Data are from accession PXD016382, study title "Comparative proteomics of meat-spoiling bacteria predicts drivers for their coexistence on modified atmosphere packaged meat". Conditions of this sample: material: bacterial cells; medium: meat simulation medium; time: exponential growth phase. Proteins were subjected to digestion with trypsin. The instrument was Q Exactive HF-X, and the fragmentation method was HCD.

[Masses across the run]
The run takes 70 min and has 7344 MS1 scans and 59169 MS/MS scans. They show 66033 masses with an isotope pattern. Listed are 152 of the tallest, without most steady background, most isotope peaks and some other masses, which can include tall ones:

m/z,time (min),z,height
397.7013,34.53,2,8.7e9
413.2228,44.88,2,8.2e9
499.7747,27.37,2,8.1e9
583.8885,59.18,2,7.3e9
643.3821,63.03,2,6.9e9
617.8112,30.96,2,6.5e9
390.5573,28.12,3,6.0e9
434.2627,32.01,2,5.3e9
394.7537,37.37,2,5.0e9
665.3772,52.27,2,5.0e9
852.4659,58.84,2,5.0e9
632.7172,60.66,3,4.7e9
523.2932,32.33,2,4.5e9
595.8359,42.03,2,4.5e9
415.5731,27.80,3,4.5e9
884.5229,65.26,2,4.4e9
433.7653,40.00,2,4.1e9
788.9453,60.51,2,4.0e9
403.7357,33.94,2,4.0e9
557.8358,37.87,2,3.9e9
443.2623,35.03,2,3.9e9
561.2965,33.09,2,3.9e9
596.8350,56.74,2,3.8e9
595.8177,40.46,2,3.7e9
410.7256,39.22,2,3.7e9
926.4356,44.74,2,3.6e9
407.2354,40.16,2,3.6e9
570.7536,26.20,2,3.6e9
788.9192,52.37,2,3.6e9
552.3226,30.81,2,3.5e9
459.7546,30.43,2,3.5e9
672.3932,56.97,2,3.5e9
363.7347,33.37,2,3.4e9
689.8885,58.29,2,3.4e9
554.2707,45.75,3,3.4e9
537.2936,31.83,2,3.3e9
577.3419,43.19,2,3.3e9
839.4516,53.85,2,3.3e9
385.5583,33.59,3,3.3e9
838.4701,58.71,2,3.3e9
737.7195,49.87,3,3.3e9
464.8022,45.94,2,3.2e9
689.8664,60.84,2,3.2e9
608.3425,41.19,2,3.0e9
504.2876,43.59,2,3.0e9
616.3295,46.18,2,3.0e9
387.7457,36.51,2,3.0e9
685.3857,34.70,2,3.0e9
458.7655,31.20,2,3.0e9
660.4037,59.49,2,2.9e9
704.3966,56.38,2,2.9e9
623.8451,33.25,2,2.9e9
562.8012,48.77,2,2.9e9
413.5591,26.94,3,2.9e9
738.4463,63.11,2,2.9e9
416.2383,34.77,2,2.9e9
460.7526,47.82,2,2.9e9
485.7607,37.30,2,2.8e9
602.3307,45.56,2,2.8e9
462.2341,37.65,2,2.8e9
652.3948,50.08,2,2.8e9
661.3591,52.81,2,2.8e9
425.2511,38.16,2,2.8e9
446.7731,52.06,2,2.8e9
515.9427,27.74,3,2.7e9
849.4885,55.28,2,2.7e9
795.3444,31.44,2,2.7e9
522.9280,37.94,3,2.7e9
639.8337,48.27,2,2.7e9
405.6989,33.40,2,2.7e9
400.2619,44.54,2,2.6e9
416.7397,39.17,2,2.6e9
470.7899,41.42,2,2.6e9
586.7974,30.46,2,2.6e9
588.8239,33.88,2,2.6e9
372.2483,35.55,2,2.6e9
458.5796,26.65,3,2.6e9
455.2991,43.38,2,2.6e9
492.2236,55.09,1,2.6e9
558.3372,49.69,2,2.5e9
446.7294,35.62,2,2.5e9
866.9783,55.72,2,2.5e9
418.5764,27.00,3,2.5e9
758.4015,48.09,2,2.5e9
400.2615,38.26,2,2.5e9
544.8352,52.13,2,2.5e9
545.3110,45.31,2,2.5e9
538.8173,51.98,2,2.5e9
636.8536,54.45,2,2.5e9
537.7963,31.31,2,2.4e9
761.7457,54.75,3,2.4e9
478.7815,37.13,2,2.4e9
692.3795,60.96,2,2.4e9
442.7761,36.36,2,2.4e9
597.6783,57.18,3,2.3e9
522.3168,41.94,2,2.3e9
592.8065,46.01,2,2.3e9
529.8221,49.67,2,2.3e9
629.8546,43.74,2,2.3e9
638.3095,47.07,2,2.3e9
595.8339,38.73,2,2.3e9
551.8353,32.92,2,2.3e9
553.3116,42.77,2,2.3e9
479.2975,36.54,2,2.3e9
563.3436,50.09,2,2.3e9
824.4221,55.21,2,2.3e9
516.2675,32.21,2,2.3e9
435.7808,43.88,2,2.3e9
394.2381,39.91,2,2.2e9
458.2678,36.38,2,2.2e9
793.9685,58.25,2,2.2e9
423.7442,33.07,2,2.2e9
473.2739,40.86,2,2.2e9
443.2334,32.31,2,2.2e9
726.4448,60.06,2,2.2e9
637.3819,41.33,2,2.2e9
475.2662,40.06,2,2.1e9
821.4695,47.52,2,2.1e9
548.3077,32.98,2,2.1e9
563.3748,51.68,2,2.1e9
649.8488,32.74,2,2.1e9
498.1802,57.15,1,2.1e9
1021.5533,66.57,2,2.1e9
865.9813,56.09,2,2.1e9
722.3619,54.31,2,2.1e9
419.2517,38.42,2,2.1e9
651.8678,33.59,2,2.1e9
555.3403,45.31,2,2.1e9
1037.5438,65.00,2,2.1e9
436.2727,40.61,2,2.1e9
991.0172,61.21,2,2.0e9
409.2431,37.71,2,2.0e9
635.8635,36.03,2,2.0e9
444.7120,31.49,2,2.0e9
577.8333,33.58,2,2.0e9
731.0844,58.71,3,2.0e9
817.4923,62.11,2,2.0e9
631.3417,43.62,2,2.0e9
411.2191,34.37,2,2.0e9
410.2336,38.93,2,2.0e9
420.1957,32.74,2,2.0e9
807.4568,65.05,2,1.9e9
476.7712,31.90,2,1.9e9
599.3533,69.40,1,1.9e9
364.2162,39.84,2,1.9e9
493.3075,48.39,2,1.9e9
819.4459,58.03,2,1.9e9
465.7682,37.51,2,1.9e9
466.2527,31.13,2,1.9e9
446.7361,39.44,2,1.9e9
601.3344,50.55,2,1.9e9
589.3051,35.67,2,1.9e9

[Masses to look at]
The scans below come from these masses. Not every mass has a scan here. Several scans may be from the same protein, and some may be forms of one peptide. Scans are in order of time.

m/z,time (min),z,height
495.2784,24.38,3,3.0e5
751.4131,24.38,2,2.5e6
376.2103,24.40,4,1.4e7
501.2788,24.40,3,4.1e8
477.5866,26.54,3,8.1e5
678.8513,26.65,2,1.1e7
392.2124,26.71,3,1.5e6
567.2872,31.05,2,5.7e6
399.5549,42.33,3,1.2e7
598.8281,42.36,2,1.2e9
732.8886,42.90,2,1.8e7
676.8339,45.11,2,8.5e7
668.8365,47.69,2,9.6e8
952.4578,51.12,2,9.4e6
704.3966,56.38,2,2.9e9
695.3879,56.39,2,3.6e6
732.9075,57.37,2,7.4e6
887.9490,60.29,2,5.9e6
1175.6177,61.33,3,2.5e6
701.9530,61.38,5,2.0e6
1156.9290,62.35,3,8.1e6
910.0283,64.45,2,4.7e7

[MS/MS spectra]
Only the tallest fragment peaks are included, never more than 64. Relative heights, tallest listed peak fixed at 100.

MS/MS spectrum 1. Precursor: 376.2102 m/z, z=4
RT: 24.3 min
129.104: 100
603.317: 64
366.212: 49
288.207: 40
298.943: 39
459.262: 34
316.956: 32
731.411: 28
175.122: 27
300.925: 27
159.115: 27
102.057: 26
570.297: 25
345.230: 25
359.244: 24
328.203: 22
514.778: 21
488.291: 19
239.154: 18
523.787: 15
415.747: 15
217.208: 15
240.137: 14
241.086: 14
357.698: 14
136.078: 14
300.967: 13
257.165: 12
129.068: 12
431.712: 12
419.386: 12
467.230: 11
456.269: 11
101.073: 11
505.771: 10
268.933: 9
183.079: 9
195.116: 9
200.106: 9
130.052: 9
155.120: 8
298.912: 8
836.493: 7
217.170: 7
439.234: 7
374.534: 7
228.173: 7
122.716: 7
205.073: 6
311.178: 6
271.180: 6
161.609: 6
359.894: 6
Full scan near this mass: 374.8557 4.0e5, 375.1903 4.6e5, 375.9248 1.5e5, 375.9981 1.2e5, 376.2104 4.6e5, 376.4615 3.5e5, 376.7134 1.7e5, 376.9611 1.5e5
What each peak is: {"175.122": "y1 +R", "288.207": "y2 +I", "359.244": "y3 +A", "488.291": "y4 +E", "603.317": "y5 +D", "731.411": "y6 +K", "366.212": "y6²⁺", "415.747": "y7²⁺ +V", "459.262": "y8²⁺ +S", "523.787": "y9²⁺ +E", "257.165": "b2 +KQ", "328.203": "b3 +A", "456.269": "b4 +Q", "271.180": "y2-NH3", "357.698": "y6-NH3²⁺", "514.778": "y9-H2O²⁺", "239.154": "b2-H2O", "240.137": "b2-NH3", "311.178": "b3-NH3", "439.234": "b4-NH3", "200.106": "internal QA", "228.173": "internal VK", "101.073": "immonium Q", "102.057": "immonium E"}
Top hit: KQAQESVKDEAIR (confidence 0.99)
From: Small ribosomal subunit protein uS2 (rpsB, A0A1D2K665)

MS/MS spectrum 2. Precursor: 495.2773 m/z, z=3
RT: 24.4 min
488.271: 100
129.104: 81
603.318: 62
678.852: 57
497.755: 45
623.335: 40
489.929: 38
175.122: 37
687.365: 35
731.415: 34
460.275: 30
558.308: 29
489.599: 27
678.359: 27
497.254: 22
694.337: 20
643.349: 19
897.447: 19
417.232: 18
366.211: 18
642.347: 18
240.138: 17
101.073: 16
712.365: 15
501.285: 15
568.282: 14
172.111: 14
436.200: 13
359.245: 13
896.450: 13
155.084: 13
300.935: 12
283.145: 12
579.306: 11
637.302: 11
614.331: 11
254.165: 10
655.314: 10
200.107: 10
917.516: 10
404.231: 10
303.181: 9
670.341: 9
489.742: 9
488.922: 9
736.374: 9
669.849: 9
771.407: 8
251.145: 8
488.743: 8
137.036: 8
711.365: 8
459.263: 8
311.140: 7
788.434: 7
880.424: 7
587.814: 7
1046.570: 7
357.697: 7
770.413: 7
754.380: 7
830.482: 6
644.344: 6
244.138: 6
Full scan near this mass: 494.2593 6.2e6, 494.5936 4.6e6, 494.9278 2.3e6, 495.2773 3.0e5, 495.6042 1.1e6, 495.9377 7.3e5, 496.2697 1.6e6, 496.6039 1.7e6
What each peak is: none made
Top hit: no confident match

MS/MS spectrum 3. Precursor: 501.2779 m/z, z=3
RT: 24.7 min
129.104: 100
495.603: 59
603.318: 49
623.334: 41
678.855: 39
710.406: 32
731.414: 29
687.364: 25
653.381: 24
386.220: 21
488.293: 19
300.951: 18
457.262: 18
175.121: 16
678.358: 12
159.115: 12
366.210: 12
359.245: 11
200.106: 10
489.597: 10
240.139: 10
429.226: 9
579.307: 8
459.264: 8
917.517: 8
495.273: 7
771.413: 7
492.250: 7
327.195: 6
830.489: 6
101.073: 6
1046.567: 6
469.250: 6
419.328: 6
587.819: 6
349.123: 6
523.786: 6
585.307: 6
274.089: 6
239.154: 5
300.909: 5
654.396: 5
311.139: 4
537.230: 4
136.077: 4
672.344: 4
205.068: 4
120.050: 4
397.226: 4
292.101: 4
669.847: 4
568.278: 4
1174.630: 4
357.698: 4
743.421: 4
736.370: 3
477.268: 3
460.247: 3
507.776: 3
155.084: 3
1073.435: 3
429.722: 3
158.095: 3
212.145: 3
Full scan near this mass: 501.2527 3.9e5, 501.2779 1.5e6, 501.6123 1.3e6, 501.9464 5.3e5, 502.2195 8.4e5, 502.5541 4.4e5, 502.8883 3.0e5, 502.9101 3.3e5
Same neutral mass as scan 1, at another charge and at about the same time. The peaks in common include that scan's y1, y3, y4, y5, y6, y6²⁺, y8²⁺ and y9²⁺.
What each peak is: {"175.121": "y1 +R", "359.245": "y3 +AI", "488.293": "y4 +E", "603.318": "y5 +D", "731.414": "y6 +K", "366.210": "y6²⁺", "830.489": "y7 +V", "917.517": "y8 +S", "459.264": "y8²⁺", "1046.567": "y9 +E", "523.786": "y9²⁺", "1174.630": "y10 +Q", "587.819": "y10²⁺", "623.334": "y11²⁺ +A", "687.364": "y12²⁺ +Q", "585.307": "b5", "672.344": "b6 +S", "771.413": "b7 +V", "507.776": "b9²⁺ +KD", "158.095": "y1-NH3", "357.698": "y6-NH3²⁺", "579.307": "y10-NH3²⁺", "678.358": "y12-H2O²⁺", "678.855": "y12-NH3²⁺", "239.154": "b2-H2O", "240.139": "b2-NH3", "568.278": "b5-NH3", "495.273": "parent-H2O³⁺", "495.603": "parent-NH3³⁺", "200.106": "internal QA", "101.073": "immonium Q"}
Top hit: KQAQESVKDEAIR (confidence 0.99)
From: Small ribosomal subunit protein uS2 (rpsB, A0A1D2K665)

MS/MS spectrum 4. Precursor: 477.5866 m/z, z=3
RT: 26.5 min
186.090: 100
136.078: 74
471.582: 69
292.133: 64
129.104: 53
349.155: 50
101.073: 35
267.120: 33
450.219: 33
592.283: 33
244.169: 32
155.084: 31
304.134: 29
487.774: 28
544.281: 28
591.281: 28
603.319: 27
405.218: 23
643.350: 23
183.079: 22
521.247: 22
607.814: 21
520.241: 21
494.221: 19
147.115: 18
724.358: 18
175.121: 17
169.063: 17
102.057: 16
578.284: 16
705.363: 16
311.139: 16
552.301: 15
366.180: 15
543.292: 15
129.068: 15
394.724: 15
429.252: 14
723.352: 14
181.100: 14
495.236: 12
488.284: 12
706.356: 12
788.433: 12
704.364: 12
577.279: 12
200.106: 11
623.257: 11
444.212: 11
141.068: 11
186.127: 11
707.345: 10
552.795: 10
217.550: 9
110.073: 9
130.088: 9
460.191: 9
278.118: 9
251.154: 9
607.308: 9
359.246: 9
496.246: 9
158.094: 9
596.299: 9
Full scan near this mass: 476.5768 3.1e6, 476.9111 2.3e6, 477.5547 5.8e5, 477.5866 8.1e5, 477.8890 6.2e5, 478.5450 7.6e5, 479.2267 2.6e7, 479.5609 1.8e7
Compared with scan 1, this peptide measures about 71.07 Da lighter. Shared peaks include scan 1's y1, y3 and y5.
What each peak is: {"175.121": "y1 +R", "359.246": "y3 +AI", "603.319": "y5 +DE", "788.433": "y6 +K[+57.0215]", "394.724": "y6²⁺", "487.774": "y8²⁺ +SV", "552.301": "y9²⁺ +E", "200.106": "b2 +QA", "158.094": "y1-NH3", "543.292": "y9-H2O²⁺", "607.814": "y10-NH3²⁺", "183.079": "b2-NH3", "311.139": "b3-NH3", "101.073": "a1", "471.582": "parent-H2O³⁺", "444.212": "internal QESV", "102.057": "immonium E"}
Top hit: QAQESVK[+57.0215]DEAIR (confidence 0.75)
From: Small ribosomal subunit protein uS2 (rpsB, A0A1D2K665), if the peptide is right

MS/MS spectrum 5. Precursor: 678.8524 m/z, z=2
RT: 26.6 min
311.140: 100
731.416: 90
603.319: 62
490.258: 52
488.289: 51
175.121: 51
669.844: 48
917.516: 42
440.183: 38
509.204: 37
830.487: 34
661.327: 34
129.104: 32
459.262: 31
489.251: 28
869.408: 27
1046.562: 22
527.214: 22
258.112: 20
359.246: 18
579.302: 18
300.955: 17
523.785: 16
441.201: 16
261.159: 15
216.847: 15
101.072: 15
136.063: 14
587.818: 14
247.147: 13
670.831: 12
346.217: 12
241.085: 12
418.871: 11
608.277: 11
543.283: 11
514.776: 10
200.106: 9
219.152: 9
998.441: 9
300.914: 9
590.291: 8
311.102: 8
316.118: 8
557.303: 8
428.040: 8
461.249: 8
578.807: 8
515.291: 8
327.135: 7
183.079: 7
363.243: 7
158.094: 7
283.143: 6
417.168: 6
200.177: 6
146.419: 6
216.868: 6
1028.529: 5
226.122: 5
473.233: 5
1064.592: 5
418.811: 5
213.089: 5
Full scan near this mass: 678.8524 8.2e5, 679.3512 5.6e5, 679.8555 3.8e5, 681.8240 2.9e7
Against scan 1, the neutral mass is about 145.12 Da lighter. The peaks in common include scan 1's y1, y3, y4, y5, y6, y8²⁺ and y9²⁺. Shifted by that mass: scan 1's b3 to 183.079 (b2 here), b4 to 311.140 (b3 here).
What each peak is: {"175.121": "y1 +R", "359.246": "y3 +AI", "488.289": "y4 +E", "603.319": "y5 +D", "731.416": "y6 +K", "830.487": "y7 +V", "917.516": "y8 +S", "459.262": "y8²⁺", "1046.562": "y9 +E", "523.785": "y9²⁺", "587.818": "y10²⁺ +Q", "183.079": "b2 +[-17.0265]-QA", "311.140": "b3 +Q", "440.183": "b4 +E", "527.214": "b5 +S", "869.408": "b8 +VKD", "158.094": "y1-NH3", "514.776": "y9-H2O²⁺", "578.807": "y10-H2O²⁺", "579.302": "y10-NH3²⁺", "509.204": "b5-H2O", "608.277": "b6-H2O", "283.143": "a3", "669.844": "parent-H2O²⁺", "200.106": "internal AQ", "258.112": "internal QE", "316.118": "internal DEA", "101.072": "immonium Q"}
Top hit: [-17.0265]-QAQESVKDEAIR (confidence 0.99)
From: Small ribosomal subunit protein uS2 (rpsB, A0A1D2K665)

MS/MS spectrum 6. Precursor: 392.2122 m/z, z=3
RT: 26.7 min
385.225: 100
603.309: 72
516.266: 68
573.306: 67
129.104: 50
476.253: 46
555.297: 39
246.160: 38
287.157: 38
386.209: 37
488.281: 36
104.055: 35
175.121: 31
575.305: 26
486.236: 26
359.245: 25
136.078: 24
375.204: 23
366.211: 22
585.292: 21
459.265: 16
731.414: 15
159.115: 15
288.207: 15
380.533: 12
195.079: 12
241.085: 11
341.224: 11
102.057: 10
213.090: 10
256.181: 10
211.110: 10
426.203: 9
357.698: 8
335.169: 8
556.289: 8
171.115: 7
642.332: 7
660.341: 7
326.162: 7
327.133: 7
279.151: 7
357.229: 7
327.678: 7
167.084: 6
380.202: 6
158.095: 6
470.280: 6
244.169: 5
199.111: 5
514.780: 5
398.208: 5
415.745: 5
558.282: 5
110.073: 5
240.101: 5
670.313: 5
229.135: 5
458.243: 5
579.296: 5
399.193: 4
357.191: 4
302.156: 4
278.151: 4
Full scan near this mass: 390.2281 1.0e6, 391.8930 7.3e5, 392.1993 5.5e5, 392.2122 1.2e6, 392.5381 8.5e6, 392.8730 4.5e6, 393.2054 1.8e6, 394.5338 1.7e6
Compared with scan 1, this peptide measures about 327.20 Da lighter. The peaks in common include that scan's y1, y2, y3, y6, y6²⁺, y7²⁺ and y8²⁺.
What each peak is: {"175.121": "y1 +R", "288.207": "y2 +I", "359.245": "y3 +A", "731.414": "y6 +KDE", "366.211": "y6²⁺", "415.745": "y7²⁺ +V", "459.265": "y8²⁺ +S", "158.095": "y1-NH3", "470.280": "y4-H2O", "357.698": "y6-NH3²⁺", "514.780": "y9-H2O²⁺", "240.101": "b2-H2O", "241.085": "b2-NH3", "327.133": "b3-H2O", "426.203": "b4-H2O", "670.313": "b6-NH3", "335.169": "b6-H2O²⁺", "386.209": "parent-H2O³⁺", "102.057": "immonium E"}
Top hit: QESVKDEAIR (confidence 0.99)
From: Small ribosomal subunit protein uS2 (rpsB, A0A1D2K665)

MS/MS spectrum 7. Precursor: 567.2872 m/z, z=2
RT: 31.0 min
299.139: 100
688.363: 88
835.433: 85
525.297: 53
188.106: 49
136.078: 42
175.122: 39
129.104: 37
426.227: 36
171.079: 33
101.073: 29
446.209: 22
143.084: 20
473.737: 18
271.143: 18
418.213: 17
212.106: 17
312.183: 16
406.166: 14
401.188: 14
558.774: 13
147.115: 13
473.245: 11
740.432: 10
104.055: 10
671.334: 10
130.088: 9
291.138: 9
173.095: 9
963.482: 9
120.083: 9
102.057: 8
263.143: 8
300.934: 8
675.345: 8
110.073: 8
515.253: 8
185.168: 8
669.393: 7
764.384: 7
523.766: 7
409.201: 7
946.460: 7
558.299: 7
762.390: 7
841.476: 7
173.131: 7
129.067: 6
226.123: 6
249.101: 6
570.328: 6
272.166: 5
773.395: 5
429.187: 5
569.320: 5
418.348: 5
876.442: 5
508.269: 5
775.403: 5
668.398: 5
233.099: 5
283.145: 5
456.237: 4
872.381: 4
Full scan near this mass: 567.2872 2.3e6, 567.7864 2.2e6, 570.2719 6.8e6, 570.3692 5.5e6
What each peak is: {"175.122": "y1 +R", "312.183": "y2 +H", "426.227": "y3 +N", "525.297": "y4 +V", "688.363": "y5 +Y", "835.433": "y6 +F", "171.079": "b2 +[+26.0157]-SG", "299.139": "b3 +Q", "446.209": "b4 +F", "409.201": "y3-NH3", "508.269": "y4-NH3", "671.334": "y5-NH3", "946.460": "y7-NH3", "473.737": "y7-NH3²⁺", "429.187": "b4-NH3", "143.084": "a2", "271.143": "a3", "418.213": "a4", "558.774": "parent-NH3²⁺", "263.143": "internal YV", "101.073": "immonium Q", "110.073": "immonium H", "120.083": "immonium F", "136.078": "immonium Y"}
Top hit: [+26.0157]-SGQFYVNHR (confidence 0.80)
From: Small ribosomal subunit protein uS2 (rpsB, A0A1D2K665), if the peptide is right

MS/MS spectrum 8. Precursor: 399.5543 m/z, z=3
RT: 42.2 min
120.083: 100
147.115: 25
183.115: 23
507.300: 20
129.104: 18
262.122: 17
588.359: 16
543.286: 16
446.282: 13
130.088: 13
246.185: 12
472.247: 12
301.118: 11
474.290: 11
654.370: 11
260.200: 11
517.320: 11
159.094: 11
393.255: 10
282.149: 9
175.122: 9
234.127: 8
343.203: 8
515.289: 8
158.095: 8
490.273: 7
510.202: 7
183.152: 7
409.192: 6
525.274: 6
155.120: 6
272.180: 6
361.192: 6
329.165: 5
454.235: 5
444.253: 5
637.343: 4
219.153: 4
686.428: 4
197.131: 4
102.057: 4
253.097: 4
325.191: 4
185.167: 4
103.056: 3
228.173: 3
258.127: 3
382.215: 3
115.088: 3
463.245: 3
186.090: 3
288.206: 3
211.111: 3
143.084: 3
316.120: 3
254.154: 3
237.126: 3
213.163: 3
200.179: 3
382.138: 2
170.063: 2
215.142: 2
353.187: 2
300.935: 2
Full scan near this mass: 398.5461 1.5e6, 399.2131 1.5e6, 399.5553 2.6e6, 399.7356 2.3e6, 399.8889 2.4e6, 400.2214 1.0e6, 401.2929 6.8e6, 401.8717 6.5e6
What each peak is: {"147.115": "y1 +K", "246.185": "y2 +V", "393.255": "y3 +F", "197.131": "y3²⁺", "507.300": "y4 +N", "254.154": "y4²⁺", "654.370": "y5 +F", "228.173": "b2 +KV", "343.203": "b3 +D", "472.247": "b4 +E", "543.286": "b5 +A", "129.104": "y1-H2O", "130.088": "y1-NH3", "490.273": "y4-NH3", "637.343": "y5-NH3", "325.191": "b3-H2O", "454.235": "b4-H2O", "525.274": "b5-H2O", "200.179": "a2", "444.253": "a4", "515.289": "a5", "234.127": "internal FN-CO", "262.122": "internal FN", "316.120": "internal DEA", "361.192": "internal NFV", "409.192": "internal FNF", "102.057": "immonium E", "120.083": "immonium F"}
Top hit: KVDEAFNFVK (confidence 0.99)
From: Small ribosomal subunit protein uS2 (rpsB, A0A1D2K665)

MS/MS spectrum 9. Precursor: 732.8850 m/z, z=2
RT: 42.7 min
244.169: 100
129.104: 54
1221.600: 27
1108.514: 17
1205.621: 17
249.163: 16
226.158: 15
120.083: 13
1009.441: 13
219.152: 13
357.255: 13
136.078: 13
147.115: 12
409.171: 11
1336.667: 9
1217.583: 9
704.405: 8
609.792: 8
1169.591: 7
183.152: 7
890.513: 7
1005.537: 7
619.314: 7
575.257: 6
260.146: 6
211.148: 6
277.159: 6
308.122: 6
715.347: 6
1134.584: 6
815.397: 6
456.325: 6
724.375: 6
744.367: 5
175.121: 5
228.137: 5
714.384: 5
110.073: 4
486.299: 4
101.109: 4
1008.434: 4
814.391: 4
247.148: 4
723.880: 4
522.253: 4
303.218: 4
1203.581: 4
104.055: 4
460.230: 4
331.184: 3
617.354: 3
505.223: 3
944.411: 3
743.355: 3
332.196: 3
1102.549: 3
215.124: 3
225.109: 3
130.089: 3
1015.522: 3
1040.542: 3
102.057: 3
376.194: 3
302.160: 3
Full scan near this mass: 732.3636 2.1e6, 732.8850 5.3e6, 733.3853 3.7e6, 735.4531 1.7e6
What each peak is: {"147.115": "y1 +K", "244.169": "y2 +P", "357.255": "y3 +L", "456.325": "y4 +V", "890.513": "y8", "1005.537": "y9 +D", "1134.584": "y10 +E", "1205.621": "y11 +A", "1336.667": "y12 +M", "260.146": "b2 +KM", "331.184": "b3 +A", "460.230": "b4 +E", "575.257": "b5 +D", "1009.441": "b9", "505.223": "b9²⁺", "1108.514": "b10 +V", "1221.600": "b11 +L", "129.104": "y1-H2O", "130.089": "y1-NH3", "226.158": "y2-H2O", "1203.581": "b11-H2O", "101.109": "a1", "723.880": "parent-H2O²⁺", "724.375": "parent-NH3²⁺", "183.152": "internal LP-CO", "211.148": "internal LP", "376.194": "internal FEV", "102.057": "immonium E", "104.055": "immonium M", "120.083": "immonium F"}
Top hit: KMAEDGTFEVLPK (confidence 0.99)
From: Small ribosomal subunit protein uS2 (rpsB, A0A1D2K665)

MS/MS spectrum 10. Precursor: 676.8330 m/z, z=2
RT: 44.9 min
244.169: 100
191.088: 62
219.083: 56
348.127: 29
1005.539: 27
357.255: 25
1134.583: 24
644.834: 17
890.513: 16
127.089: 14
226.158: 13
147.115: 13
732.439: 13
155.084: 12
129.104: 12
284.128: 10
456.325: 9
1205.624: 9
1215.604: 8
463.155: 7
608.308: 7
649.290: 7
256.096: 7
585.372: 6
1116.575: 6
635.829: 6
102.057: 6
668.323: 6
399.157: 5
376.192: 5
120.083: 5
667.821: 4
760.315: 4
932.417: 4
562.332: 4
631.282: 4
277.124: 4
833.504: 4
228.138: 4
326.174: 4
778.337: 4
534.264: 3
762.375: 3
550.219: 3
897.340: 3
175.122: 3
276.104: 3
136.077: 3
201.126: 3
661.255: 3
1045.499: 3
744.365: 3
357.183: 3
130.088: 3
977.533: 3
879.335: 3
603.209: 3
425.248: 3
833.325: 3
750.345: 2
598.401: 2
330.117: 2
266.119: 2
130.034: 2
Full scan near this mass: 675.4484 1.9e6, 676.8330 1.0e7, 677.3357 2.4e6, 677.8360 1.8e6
Compared with scan 9, this peptide measures about 112.10 Da lighter. The peaks in common include that scan's y1, y2, y3, y4, y8, y9, y10 and y11. Moved by the same mass: scan 9's b3 to 219.083 (b2 here), b4 to 348.127 (b3 here), b5 to 463.155 (b4 here), b9 to 897.340 (b8 here).
What each peak is: {"147.115": "y1 +K", "244.169": "y2 +P", "357.255": "y3 +L", "456.325": "y4 +V", "585.372": "y5 +E", "732.439": "y6 +F", "890.513": "y8 +GT", "1005.539": "y9 +D", "1134.583": "y10 +E", "1205.624": "y11 +A", "219.083": "b2 +M[+15.9949]A", "348.127": "b3 +E", "463.155": "b4 +D", "897.340": "b8", "129.104": "y1-H2O", "130.088": "y1-NH3", "226.158": "y2-H2O", "1116.575": "y10-H2O", "155.084": "b2-CH4SO", "284.128": "b3-CH4SO", "330.117": "b3-H2O", "399.157": "b4-CH4SO", "879.335": "b8-H2O", "932.417": "b9-CH4SO", "1045.499": "b10-CH4SO", "191.088": "a2", "644.834": "parent-CH4SO²⁺", "668.323": "parent-NH3²⁺", "277.124": "internal FE", "376.192": "internal FEV", "102.057": "immonium E", "120.083": "immonium F"}
Top hit: M[+15.9949]AEDGTFEVLPK (confidence 0.99)
From: Small ribosomal subunit protein uS2 (rpsB, A0A1D2K665)

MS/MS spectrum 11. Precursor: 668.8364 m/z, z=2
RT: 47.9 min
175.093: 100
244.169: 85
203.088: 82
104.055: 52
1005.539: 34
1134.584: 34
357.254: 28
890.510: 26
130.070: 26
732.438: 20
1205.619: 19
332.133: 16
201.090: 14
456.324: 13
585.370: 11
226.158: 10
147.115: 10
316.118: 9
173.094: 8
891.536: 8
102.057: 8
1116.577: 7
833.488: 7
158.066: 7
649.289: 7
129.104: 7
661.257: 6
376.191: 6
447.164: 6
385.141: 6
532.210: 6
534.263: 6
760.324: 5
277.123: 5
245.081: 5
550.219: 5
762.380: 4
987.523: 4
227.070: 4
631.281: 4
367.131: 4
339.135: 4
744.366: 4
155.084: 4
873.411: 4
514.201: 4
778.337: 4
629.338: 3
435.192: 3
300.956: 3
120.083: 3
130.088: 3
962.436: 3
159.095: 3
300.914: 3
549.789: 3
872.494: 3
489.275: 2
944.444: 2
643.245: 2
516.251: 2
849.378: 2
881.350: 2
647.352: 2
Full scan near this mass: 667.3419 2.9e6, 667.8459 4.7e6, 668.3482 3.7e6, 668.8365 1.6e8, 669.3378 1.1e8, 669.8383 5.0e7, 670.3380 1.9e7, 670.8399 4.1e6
Relative to scan 10, the neutral mass is about 15.99 Da lighter. Shared peaks include scan 10's y3, y4, y5, y6, y8, y9, y10 and y11. Shifted by that mass: scan 10's b2 to 203.088, b3 to 332.133, b4 to 447.164, b8 to 881.350.
What each peak is: {"147.115": "y1 +K", "244.169": "y2 +P", "357.254": "y3 +L", "456.324": "y4 +V", "585.370": "y5 +E", "732.438": "y6 +F", "833.488": "y7 +T", "890.510": "y8 +G", "1005.539": "y9 +D", "1134.584": "y10 +E", "1205.619": "y11 +A", "203.088": "b2 +MA", "332.133": "b3 +E", "447.164": "b4 +D", "881.350": "b8", "129.104": "y1-H2O", "130.088": "y1-NH3", "226.158": "y2-H2O", "872.494": "y8-H2O", "987.523": "y9-H2O", "1116.577": "y10-H2O", "175.093": "a2", "173.094": "internal AE-CO", "201.090": "internal AE", "227.070": "internal ED-H2O", "245.081": "internal ED", "277.123": "internal FE", "316.118": "internal AED", "376.191": "internal FEV", "435.192": "internal GTFE", "489.275": "internal FEVL", "102.057": "immonium E", "104.055": "immonium M", "120.083": "immonium F"}
Top hit: MAEDGTFEVLPK (confidence 0.99)
From: Small ribosomal subunit protein uS2 (rpsB, A0A1D2K665)

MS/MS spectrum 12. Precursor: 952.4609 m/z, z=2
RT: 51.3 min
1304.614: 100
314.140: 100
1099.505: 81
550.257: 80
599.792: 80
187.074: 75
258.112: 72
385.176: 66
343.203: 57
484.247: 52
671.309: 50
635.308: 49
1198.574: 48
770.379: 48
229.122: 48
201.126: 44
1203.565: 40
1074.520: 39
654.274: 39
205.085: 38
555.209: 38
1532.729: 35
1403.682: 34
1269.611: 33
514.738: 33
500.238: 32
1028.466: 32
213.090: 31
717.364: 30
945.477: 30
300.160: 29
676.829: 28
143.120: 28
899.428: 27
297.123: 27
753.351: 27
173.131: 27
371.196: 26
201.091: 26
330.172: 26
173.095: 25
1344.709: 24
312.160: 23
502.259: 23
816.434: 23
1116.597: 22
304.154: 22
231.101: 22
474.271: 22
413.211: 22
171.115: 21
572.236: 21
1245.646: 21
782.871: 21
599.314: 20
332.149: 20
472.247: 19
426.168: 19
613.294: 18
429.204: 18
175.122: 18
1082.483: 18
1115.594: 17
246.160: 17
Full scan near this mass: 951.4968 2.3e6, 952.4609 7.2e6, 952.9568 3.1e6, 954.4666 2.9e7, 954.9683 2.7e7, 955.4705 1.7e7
What each peak is: {"205.085": "y2 +EG", "304.154": "y3 +V", "572.236": "b5", "671.309": "b6 +V", "770.379": "b7 +V", "899.428": "b8 +E", "1028.466": "b9 +E", "1099.505": "b10 +A", "1198.574": "b11 +V", "1269.611": "b12 +A", "187.074": "y2-H2O", "297.123": "b3-NH3", "426.168": "b4-NH3", "555.209": "b5-NH3", "753.351": "b7-NH3", "1082.483": "b10-NH3", "300.160": "internal EAV", "312.160": "internal ETV-H2O", "314.140": "internal TET-H2O", "330.172": "internal ETV", "332.149": "internal TET", "343.203": "internal AVAT", "429.204": "internal VEEA"}
Top hit: QGQEEVVEEAVATETVEG (confidence 0.99)
From: Small ribosomal subunit protein uS2 (rpsB, A0A1D2K665)
Likely interfering peptide: AEGIEVTEEEVNEEVAR, 2+, precursor 951.96. Ions: y1 175.122, b2 201.091, y2 246.160, b3 258.112, b4 371.196, y4 474.271, b5 500.238, b6 599.314, y6 717.364, y7 816.434, y8 945.477, y9 1074.520, y10 1203.565, y11 1304.614, y12 1403.682, y13 1532.729

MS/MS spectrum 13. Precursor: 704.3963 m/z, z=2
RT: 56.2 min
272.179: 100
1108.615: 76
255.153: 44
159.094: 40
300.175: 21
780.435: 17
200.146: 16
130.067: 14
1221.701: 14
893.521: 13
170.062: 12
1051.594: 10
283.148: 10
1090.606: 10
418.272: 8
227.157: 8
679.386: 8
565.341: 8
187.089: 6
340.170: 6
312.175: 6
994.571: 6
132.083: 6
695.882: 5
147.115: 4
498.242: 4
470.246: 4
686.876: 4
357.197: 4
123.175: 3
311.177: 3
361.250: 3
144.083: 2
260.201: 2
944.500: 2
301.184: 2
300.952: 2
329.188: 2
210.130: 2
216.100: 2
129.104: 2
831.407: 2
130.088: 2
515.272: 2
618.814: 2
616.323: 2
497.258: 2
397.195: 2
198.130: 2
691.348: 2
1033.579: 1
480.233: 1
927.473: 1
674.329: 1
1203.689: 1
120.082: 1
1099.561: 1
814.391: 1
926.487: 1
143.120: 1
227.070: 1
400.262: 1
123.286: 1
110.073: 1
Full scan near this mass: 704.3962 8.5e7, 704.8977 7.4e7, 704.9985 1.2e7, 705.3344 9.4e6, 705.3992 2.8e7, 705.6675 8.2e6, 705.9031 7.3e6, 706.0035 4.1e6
What each peak is: {"147.115": "y1 +K", "260.201": "y2 +I", "361.250": "y3 +T", "418.272": "y4 +G", "565.341": "y5 +F", "679.386": "y6 +N", "780.435": "y7 +T", "893.521": "y8 +L", "994.571": "y9 +T", "1051.594": "y10 +G", "1108.615": "y11 +G", "1221.701": "y12 +L", "300.175": "b2 +WL", "357.197": "b3 +G", "515.272": "b5 +GT", "129.104": "y1-H2O", "130.088": "y1-NH3", "400.262": "y4-H2O", "1033.579": "y10-H2O", "1090.606": "y11-H2O", "1203.689": "y12-H2O", "497.258": "b5-H2O", "272.179": "a2", "695.882": "parent-NH3²⁺", "216.100": "internal TN", "311.177": "internal LTN-H2O", "329.188": "internal LTN", "120.082": "immonium F", "159.094": "immonium W"}
Top hit: WLGGTLTNFGTIK (confidence 0.99)
From: Small ribosomal subunit protein uS2 (rpsB, A0A1D2K665)

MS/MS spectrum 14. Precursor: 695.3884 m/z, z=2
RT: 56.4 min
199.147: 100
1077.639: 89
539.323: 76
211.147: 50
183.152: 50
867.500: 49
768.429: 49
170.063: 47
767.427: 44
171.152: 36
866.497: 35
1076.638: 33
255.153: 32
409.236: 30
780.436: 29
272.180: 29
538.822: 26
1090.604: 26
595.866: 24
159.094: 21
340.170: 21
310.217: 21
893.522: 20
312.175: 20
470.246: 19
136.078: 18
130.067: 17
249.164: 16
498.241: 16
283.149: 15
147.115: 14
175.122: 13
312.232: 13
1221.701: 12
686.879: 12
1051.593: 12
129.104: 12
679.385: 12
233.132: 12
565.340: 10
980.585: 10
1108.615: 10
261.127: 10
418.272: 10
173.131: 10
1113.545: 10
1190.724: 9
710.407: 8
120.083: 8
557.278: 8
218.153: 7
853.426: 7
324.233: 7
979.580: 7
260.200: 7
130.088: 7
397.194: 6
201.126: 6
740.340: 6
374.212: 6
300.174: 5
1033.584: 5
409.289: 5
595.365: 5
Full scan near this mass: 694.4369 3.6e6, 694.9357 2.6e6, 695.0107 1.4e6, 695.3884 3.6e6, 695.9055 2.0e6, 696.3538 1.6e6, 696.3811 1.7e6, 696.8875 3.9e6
What each peak is: none made
Top hit: unidentified

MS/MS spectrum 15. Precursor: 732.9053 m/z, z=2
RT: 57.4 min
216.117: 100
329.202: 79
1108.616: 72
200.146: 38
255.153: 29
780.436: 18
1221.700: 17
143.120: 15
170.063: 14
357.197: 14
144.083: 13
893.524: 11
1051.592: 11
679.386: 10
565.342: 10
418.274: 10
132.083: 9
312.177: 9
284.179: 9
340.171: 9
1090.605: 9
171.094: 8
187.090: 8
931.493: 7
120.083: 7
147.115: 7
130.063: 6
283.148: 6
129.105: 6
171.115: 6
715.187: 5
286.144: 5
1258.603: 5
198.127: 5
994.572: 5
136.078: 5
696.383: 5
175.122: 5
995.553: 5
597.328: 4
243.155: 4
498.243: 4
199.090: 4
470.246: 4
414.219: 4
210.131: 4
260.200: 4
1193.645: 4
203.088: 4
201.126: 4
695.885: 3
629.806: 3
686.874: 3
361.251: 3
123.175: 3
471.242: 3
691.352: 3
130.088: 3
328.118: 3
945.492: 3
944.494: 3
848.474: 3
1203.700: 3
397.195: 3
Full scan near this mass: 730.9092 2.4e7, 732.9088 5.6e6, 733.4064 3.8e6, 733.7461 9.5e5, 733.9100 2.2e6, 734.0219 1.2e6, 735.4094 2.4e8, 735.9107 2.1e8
What each peak is: {"147.115": "y1 +K", "260.200": "y2 +I", "361.251": "y3 +T", "418.274": "y4 +G", "565.342": "y5 +F", "679.386": "y6 +N", "780.436": "y7 +T", "893.524": "y8 +L", "994.572": "y9 +T", "1051.592": "y10 +G", "1108.616": "y11 +G", "1221.700": "y12 +L", "357.197": "b2 +[+57.0215]-WL", "414.219": "b3 +G", "471.242": "b4 +G", "129.105": "y1-H2O", "130.088": "y1-NH3", "1090.605": "y11-H2O", "1203.700": "y12-H2O", "216.117": "a1", "329.202": "a2", "143.120": "internal LG-CO", "171.115": "internal LG", "120.083": "immonium F"}
Top hit: [+57.0215]-WLGGTLTNFGTIK (confidence 0.45)
From: Small ribosomal subunit protein uS2 (rpsB, A0A1D2K665), if the peptide is right

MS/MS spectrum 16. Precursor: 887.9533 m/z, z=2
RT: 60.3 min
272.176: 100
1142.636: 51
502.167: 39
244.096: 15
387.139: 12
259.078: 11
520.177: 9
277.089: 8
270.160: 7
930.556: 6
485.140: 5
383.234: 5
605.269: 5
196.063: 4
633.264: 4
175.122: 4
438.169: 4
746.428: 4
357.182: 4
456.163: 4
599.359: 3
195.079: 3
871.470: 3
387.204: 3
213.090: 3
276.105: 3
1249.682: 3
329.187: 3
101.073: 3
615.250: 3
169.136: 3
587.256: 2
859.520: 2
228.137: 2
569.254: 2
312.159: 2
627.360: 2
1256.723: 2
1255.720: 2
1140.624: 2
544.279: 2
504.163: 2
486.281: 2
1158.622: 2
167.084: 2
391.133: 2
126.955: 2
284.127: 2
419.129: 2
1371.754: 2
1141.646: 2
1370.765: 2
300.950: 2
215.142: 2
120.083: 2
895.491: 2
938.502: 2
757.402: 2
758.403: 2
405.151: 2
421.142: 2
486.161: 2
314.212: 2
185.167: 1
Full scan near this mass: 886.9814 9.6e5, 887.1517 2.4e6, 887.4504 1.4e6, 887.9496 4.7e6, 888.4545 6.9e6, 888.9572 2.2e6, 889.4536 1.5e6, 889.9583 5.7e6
What each peak is: {"175.122": "y1 +R", "272.176": "y2 +P", "387.204": "y3 +D", "599.359": "y5 +IV", "746.428": "y6 +F", "859.520": "y7 +L", "930.556": "y8 +A", "1142.636": "y10 +PD", "1255.720": "y11 +I", "277.089": "b2 +EM[+15.9949]", "405.151": "b3 +Q", "520.177": "b4 +D", "633.264": "b5 +I", "213.090": "b2-CH4SO", "259.078": "b2-H2O", "387.139": "b3-H2O", "502.167": "b4-H2O", "615.250": "b5-H2O", "605.269": "a5", "244.096": "internal QD", "276.105": "internal M[+15.9949]Q", "284.127": "internal PDA", "312.159": "internal VDP", "357.182": "internal QDI", "391.133": "internal M[+15.9949]QD", "101.073": "immonium Q", "120.083": "immonium F", "1256.723": "y11 13C"}
Top hit: EM[+15.9949]QDIPDALFIVDPR (confidence 0.99)
From: Small ribosomal subunit protein uS2 (rpsB, A0A1D2K665)

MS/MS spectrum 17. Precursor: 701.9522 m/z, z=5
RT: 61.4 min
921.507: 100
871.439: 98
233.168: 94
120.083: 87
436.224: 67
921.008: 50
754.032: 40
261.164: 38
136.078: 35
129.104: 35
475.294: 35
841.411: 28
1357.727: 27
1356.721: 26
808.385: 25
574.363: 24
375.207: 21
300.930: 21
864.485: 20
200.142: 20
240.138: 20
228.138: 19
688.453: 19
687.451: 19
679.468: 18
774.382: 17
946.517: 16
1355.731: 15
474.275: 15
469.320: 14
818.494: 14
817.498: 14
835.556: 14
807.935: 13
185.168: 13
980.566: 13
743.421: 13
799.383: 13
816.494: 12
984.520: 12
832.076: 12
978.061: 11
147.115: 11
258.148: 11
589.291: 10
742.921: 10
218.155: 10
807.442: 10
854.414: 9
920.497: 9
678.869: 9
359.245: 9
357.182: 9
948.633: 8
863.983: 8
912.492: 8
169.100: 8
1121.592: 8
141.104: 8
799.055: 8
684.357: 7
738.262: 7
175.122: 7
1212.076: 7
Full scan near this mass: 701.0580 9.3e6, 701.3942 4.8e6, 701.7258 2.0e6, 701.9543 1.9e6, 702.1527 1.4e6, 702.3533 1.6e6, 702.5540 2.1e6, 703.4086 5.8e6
What each peak is: {"175.122": "y1 +R", "359.245": "y3 +AI", "474.275": "y4 +D", "589.291": "y5 +D", "774.382": "y7 +AN", "871.439": "y8 +P", "436.224": "y8²⁺", "984.520": "y9 +I", "469.320": "b4", "679.468": "b6 +PI", "835.556": "b8 +VG", "948.633": "b9 +I", "1212.076": "b21²⁺", "854.414": "y8-NH3", "136.078": "immonium Y"}
Top hit: KLNIPIVGIVDTNC[+57.0215]DPDEIDYVIPANDDAIR, carrying a calcium ion in place of two protons (+37.947 Da) at an undetermined site (confidence 0.40)
From: Small ribosomal subunit protein uS2 (rpsB, A0A1D2K665), if the peptide is right

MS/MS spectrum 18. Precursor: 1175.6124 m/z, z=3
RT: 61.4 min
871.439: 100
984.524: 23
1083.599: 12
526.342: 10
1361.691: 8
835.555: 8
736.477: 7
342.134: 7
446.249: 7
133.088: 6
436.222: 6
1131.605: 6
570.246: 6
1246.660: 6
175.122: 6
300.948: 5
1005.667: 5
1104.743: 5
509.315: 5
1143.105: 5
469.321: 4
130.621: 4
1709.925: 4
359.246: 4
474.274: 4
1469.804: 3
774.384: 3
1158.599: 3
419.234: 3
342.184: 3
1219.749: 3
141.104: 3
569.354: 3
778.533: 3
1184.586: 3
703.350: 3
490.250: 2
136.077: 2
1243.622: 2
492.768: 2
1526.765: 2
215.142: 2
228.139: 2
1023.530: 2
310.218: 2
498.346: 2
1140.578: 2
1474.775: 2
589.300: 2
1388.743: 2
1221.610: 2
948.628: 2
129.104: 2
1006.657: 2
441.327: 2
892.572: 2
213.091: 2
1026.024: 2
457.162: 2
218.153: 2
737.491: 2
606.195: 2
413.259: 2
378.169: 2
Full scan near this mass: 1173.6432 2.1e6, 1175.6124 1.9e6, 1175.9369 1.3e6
What each peak is: {"175.122": "y1 +R", "359.246": "y3 +AI", "474.274": "y4 +D", "589.300": "y5 +D", "703.350": "y6 +N", "774.384": "y7 +A", "871.439": "y8 +P", "436.222": "y8²⁺", "984.524": "y9 +I", "492.768": "y9²⁺", "1083.599": "y10 +V", "1246.660": "y11 +Y", "1361.691": "y12 +D", "1474.775": "y13 +I", "413.259": "b3 +K[+57.0215]LN", "526.342": "b4 +I", "736.477": "b6 +PI", "835.555": "b7 +V", "892.572": "b8 +G", "1005.667": "b9 +I", "1104.743": "b10 +V", "1219.749": "b11 +D", "1709.925": "b15", "1026.024": "b18²⁺ +PDE", "1221.610": "b21²⁺ +IDY", "141.104": "b2-H2O²⁺", "509.315": "b4-NH3", "498.346": "a4", "213.091": "internal DP", "228.139": "internal LN", "310.218": "internal PIV", "342.134": "internal PDE", "378.169": "internal DYV", "457.162": "internal DPDE", "570.246": "internal PDEID", "136.077": "immonium Y"}
Top hit: K[+57.0215]LNIPIVGIVDTNC[+57.0215]DPDEIDYVIPANDDAIR (confidence 0.35); [+57.0215]-KLNIPIVGIVDTNC[+57.0215]DPDEIDYVIPANDDAIR (confidence 0.35)
From: Small ribosomal subunit protein uS2 (rpsB, A0A1D2K665), if the peptide is right

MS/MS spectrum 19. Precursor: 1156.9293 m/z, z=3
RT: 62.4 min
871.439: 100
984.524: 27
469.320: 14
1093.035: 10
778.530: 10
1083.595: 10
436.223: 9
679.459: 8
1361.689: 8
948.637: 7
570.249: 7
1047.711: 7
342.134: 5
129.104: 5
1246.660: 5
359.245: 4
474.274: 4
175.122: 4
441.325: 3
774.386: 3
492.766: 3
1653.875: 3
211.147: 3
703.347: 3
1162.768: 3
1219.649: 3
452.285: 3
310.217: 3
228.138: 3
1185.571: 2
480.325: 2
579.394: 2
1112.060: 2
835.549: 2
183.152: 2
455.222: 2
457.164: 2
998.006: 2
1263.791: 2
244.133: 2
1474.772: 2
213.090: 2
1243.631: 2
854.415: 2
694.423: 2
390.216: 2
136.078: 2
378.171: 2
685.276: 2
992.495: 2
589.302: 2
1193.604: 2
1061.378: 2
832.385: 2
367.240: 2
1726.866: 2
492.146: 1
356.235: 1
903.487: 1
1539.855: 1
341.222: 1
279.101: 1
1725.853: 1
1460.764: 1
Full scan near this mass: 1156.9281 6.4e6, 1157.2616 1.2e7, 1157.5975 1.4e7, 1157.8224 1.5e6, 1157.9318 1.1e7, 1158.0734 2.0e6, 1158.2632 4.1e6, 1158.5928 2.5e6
What each peak is: {"175.122": "y1 +R", "359.245": "y3 +AI", "474.274": "y4 +D", "589.302": "y5 +D", "703.347": "y6 +N", "774.386": "y7 +A", "871.439": "y8 +P", "436.223": "y8²⁺", "984.524": "y9 +I", "492.766": "y9²⁺", "1083.595": "y10 +V", "1246.660": "y11 +Y", "1361.689": "y12 +D", "1474.772": "y13 +I", "356.235": "b3 +KLN", "469.320": "b4 +I", "679.459": "b6 +PI", "778.530": "b7 +V", "835.549": "b8 +G", "948.637": "b9 +I", "1047.711": "b10 +V", "1263.791": "b12 +DT", "1653.875": "b15 +N[+0.9840]C[+57.0215]D", "998.006": "b18²⁺ +PDE", "1112.060": "b20²⁺ +ID", "1193.604": "b21²⁺ +Y", "854.415": "y8-NH3", "441.325": "a4", "183.152": "internal IP-CO", "211.147": "internal IP", "213.090": "internal DP", "228.138": "internal LN", "279.101": "internal DY", "310.217": "internal PIV", "341.222": "internal LNI", "342.134": "internal PDE", "367.240": "internal PIVG", "378.171": "internal DYV", "455.222": "internal PDEI", "457.164": "internal DPDE", "480.325": "internal PIVGI", "492.146": "internal DTN[+0.9840]C[+57.0215]", "570.249": "internal PDEID", "579.394": "internal PIVGIV", "136.078": "immonium Y"}
Top hit: KLNIPIVGIVDTN[+0.9840]C[+57.0215]DPDEIDYVIPANDDAIR (confidence 0.95)
From: Small ribosomal subunit protein uS2 (rpsB, A0A1D2K665)

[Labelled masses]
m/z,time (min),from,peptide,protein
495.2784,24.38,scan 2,no label,-
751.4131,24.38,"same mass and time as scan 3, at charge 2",KQAQESVKDEAIR,rpsB
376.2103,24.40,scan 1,KQAQESVKDEAIR,rpsB
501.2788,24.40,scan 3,KQAQESVKDEAIR,rpsB
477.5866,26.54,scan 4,QAQESVK[+57.0215]DEAIR (uncertain),"rpsB, if the peptide is right"
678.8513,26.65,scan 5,[-17.0265]-QAQESVKDEAIR,rpsB
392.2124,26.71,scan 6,QESVKDEAIR,rpsB
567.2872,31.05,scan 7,[+26.0157]-SGQFYVNHR (uncertain),"rpsB, if the peptide is right"
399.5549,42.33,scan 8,KVDEAFNFVK,rpsB
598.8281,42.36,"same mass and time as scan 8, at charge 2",KVDEAFNFVK,rpsB
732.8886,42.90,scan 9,KMAEDGTFEVLPK,rpsB
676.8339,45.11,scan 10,M[+15.9949]AEDGTFEVLPK,rpsB
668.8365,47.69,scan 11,MAEDGTFEVLPK,rpsB
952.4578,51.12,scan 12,QGQEEVVEEAVATETVEG,rpsB
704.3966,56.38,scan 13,WLGGTLTNFGTIK,rpsB
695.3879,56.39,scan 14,no label,-
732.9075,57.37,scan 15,[+57.0215]-WLGGTLTNFGTIK (only a guess),"rpsB, if the peptide is right"
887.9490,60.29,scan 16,EM[+15.9949]QDIPDALFIVDPR,rpsB
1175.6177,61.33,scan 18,K[+57.0215]LNIPIVGIVDTNC[+57.0215]DPDEIDYVIPANDDAIR (only a guess),"rpsB, if the peptide is right"
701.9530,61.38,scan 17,KLNIPIVGIVDTNC[+57.0215]DPDEIDYVIPANDDAIR with a calcium ion in place of two protons (+37.947 Da) (unlocalised) (only a guess),"rpsB, if the peptide is right"
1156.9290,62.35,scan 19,KLNIPIVGIVDTN[+0.9840]C[+57.0215]DPDEIDYVIPANDDAIR,rpsB
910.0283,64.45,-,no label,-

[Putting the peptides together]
- Scans 1, 3, 5, 6, 8, 9, 10, 11, 12, 13, 16 and 19: 10 peptides of Small ribosomal subunit protein uS2 (rpsB, A0A1D2K665). These scans cover residues 49-58, 74-86, 96-108, 119-131, 153-167, 178-208 and 226-243 of its 243 residues. Scans 4, 7, 15, 17 and 18 may belong here too.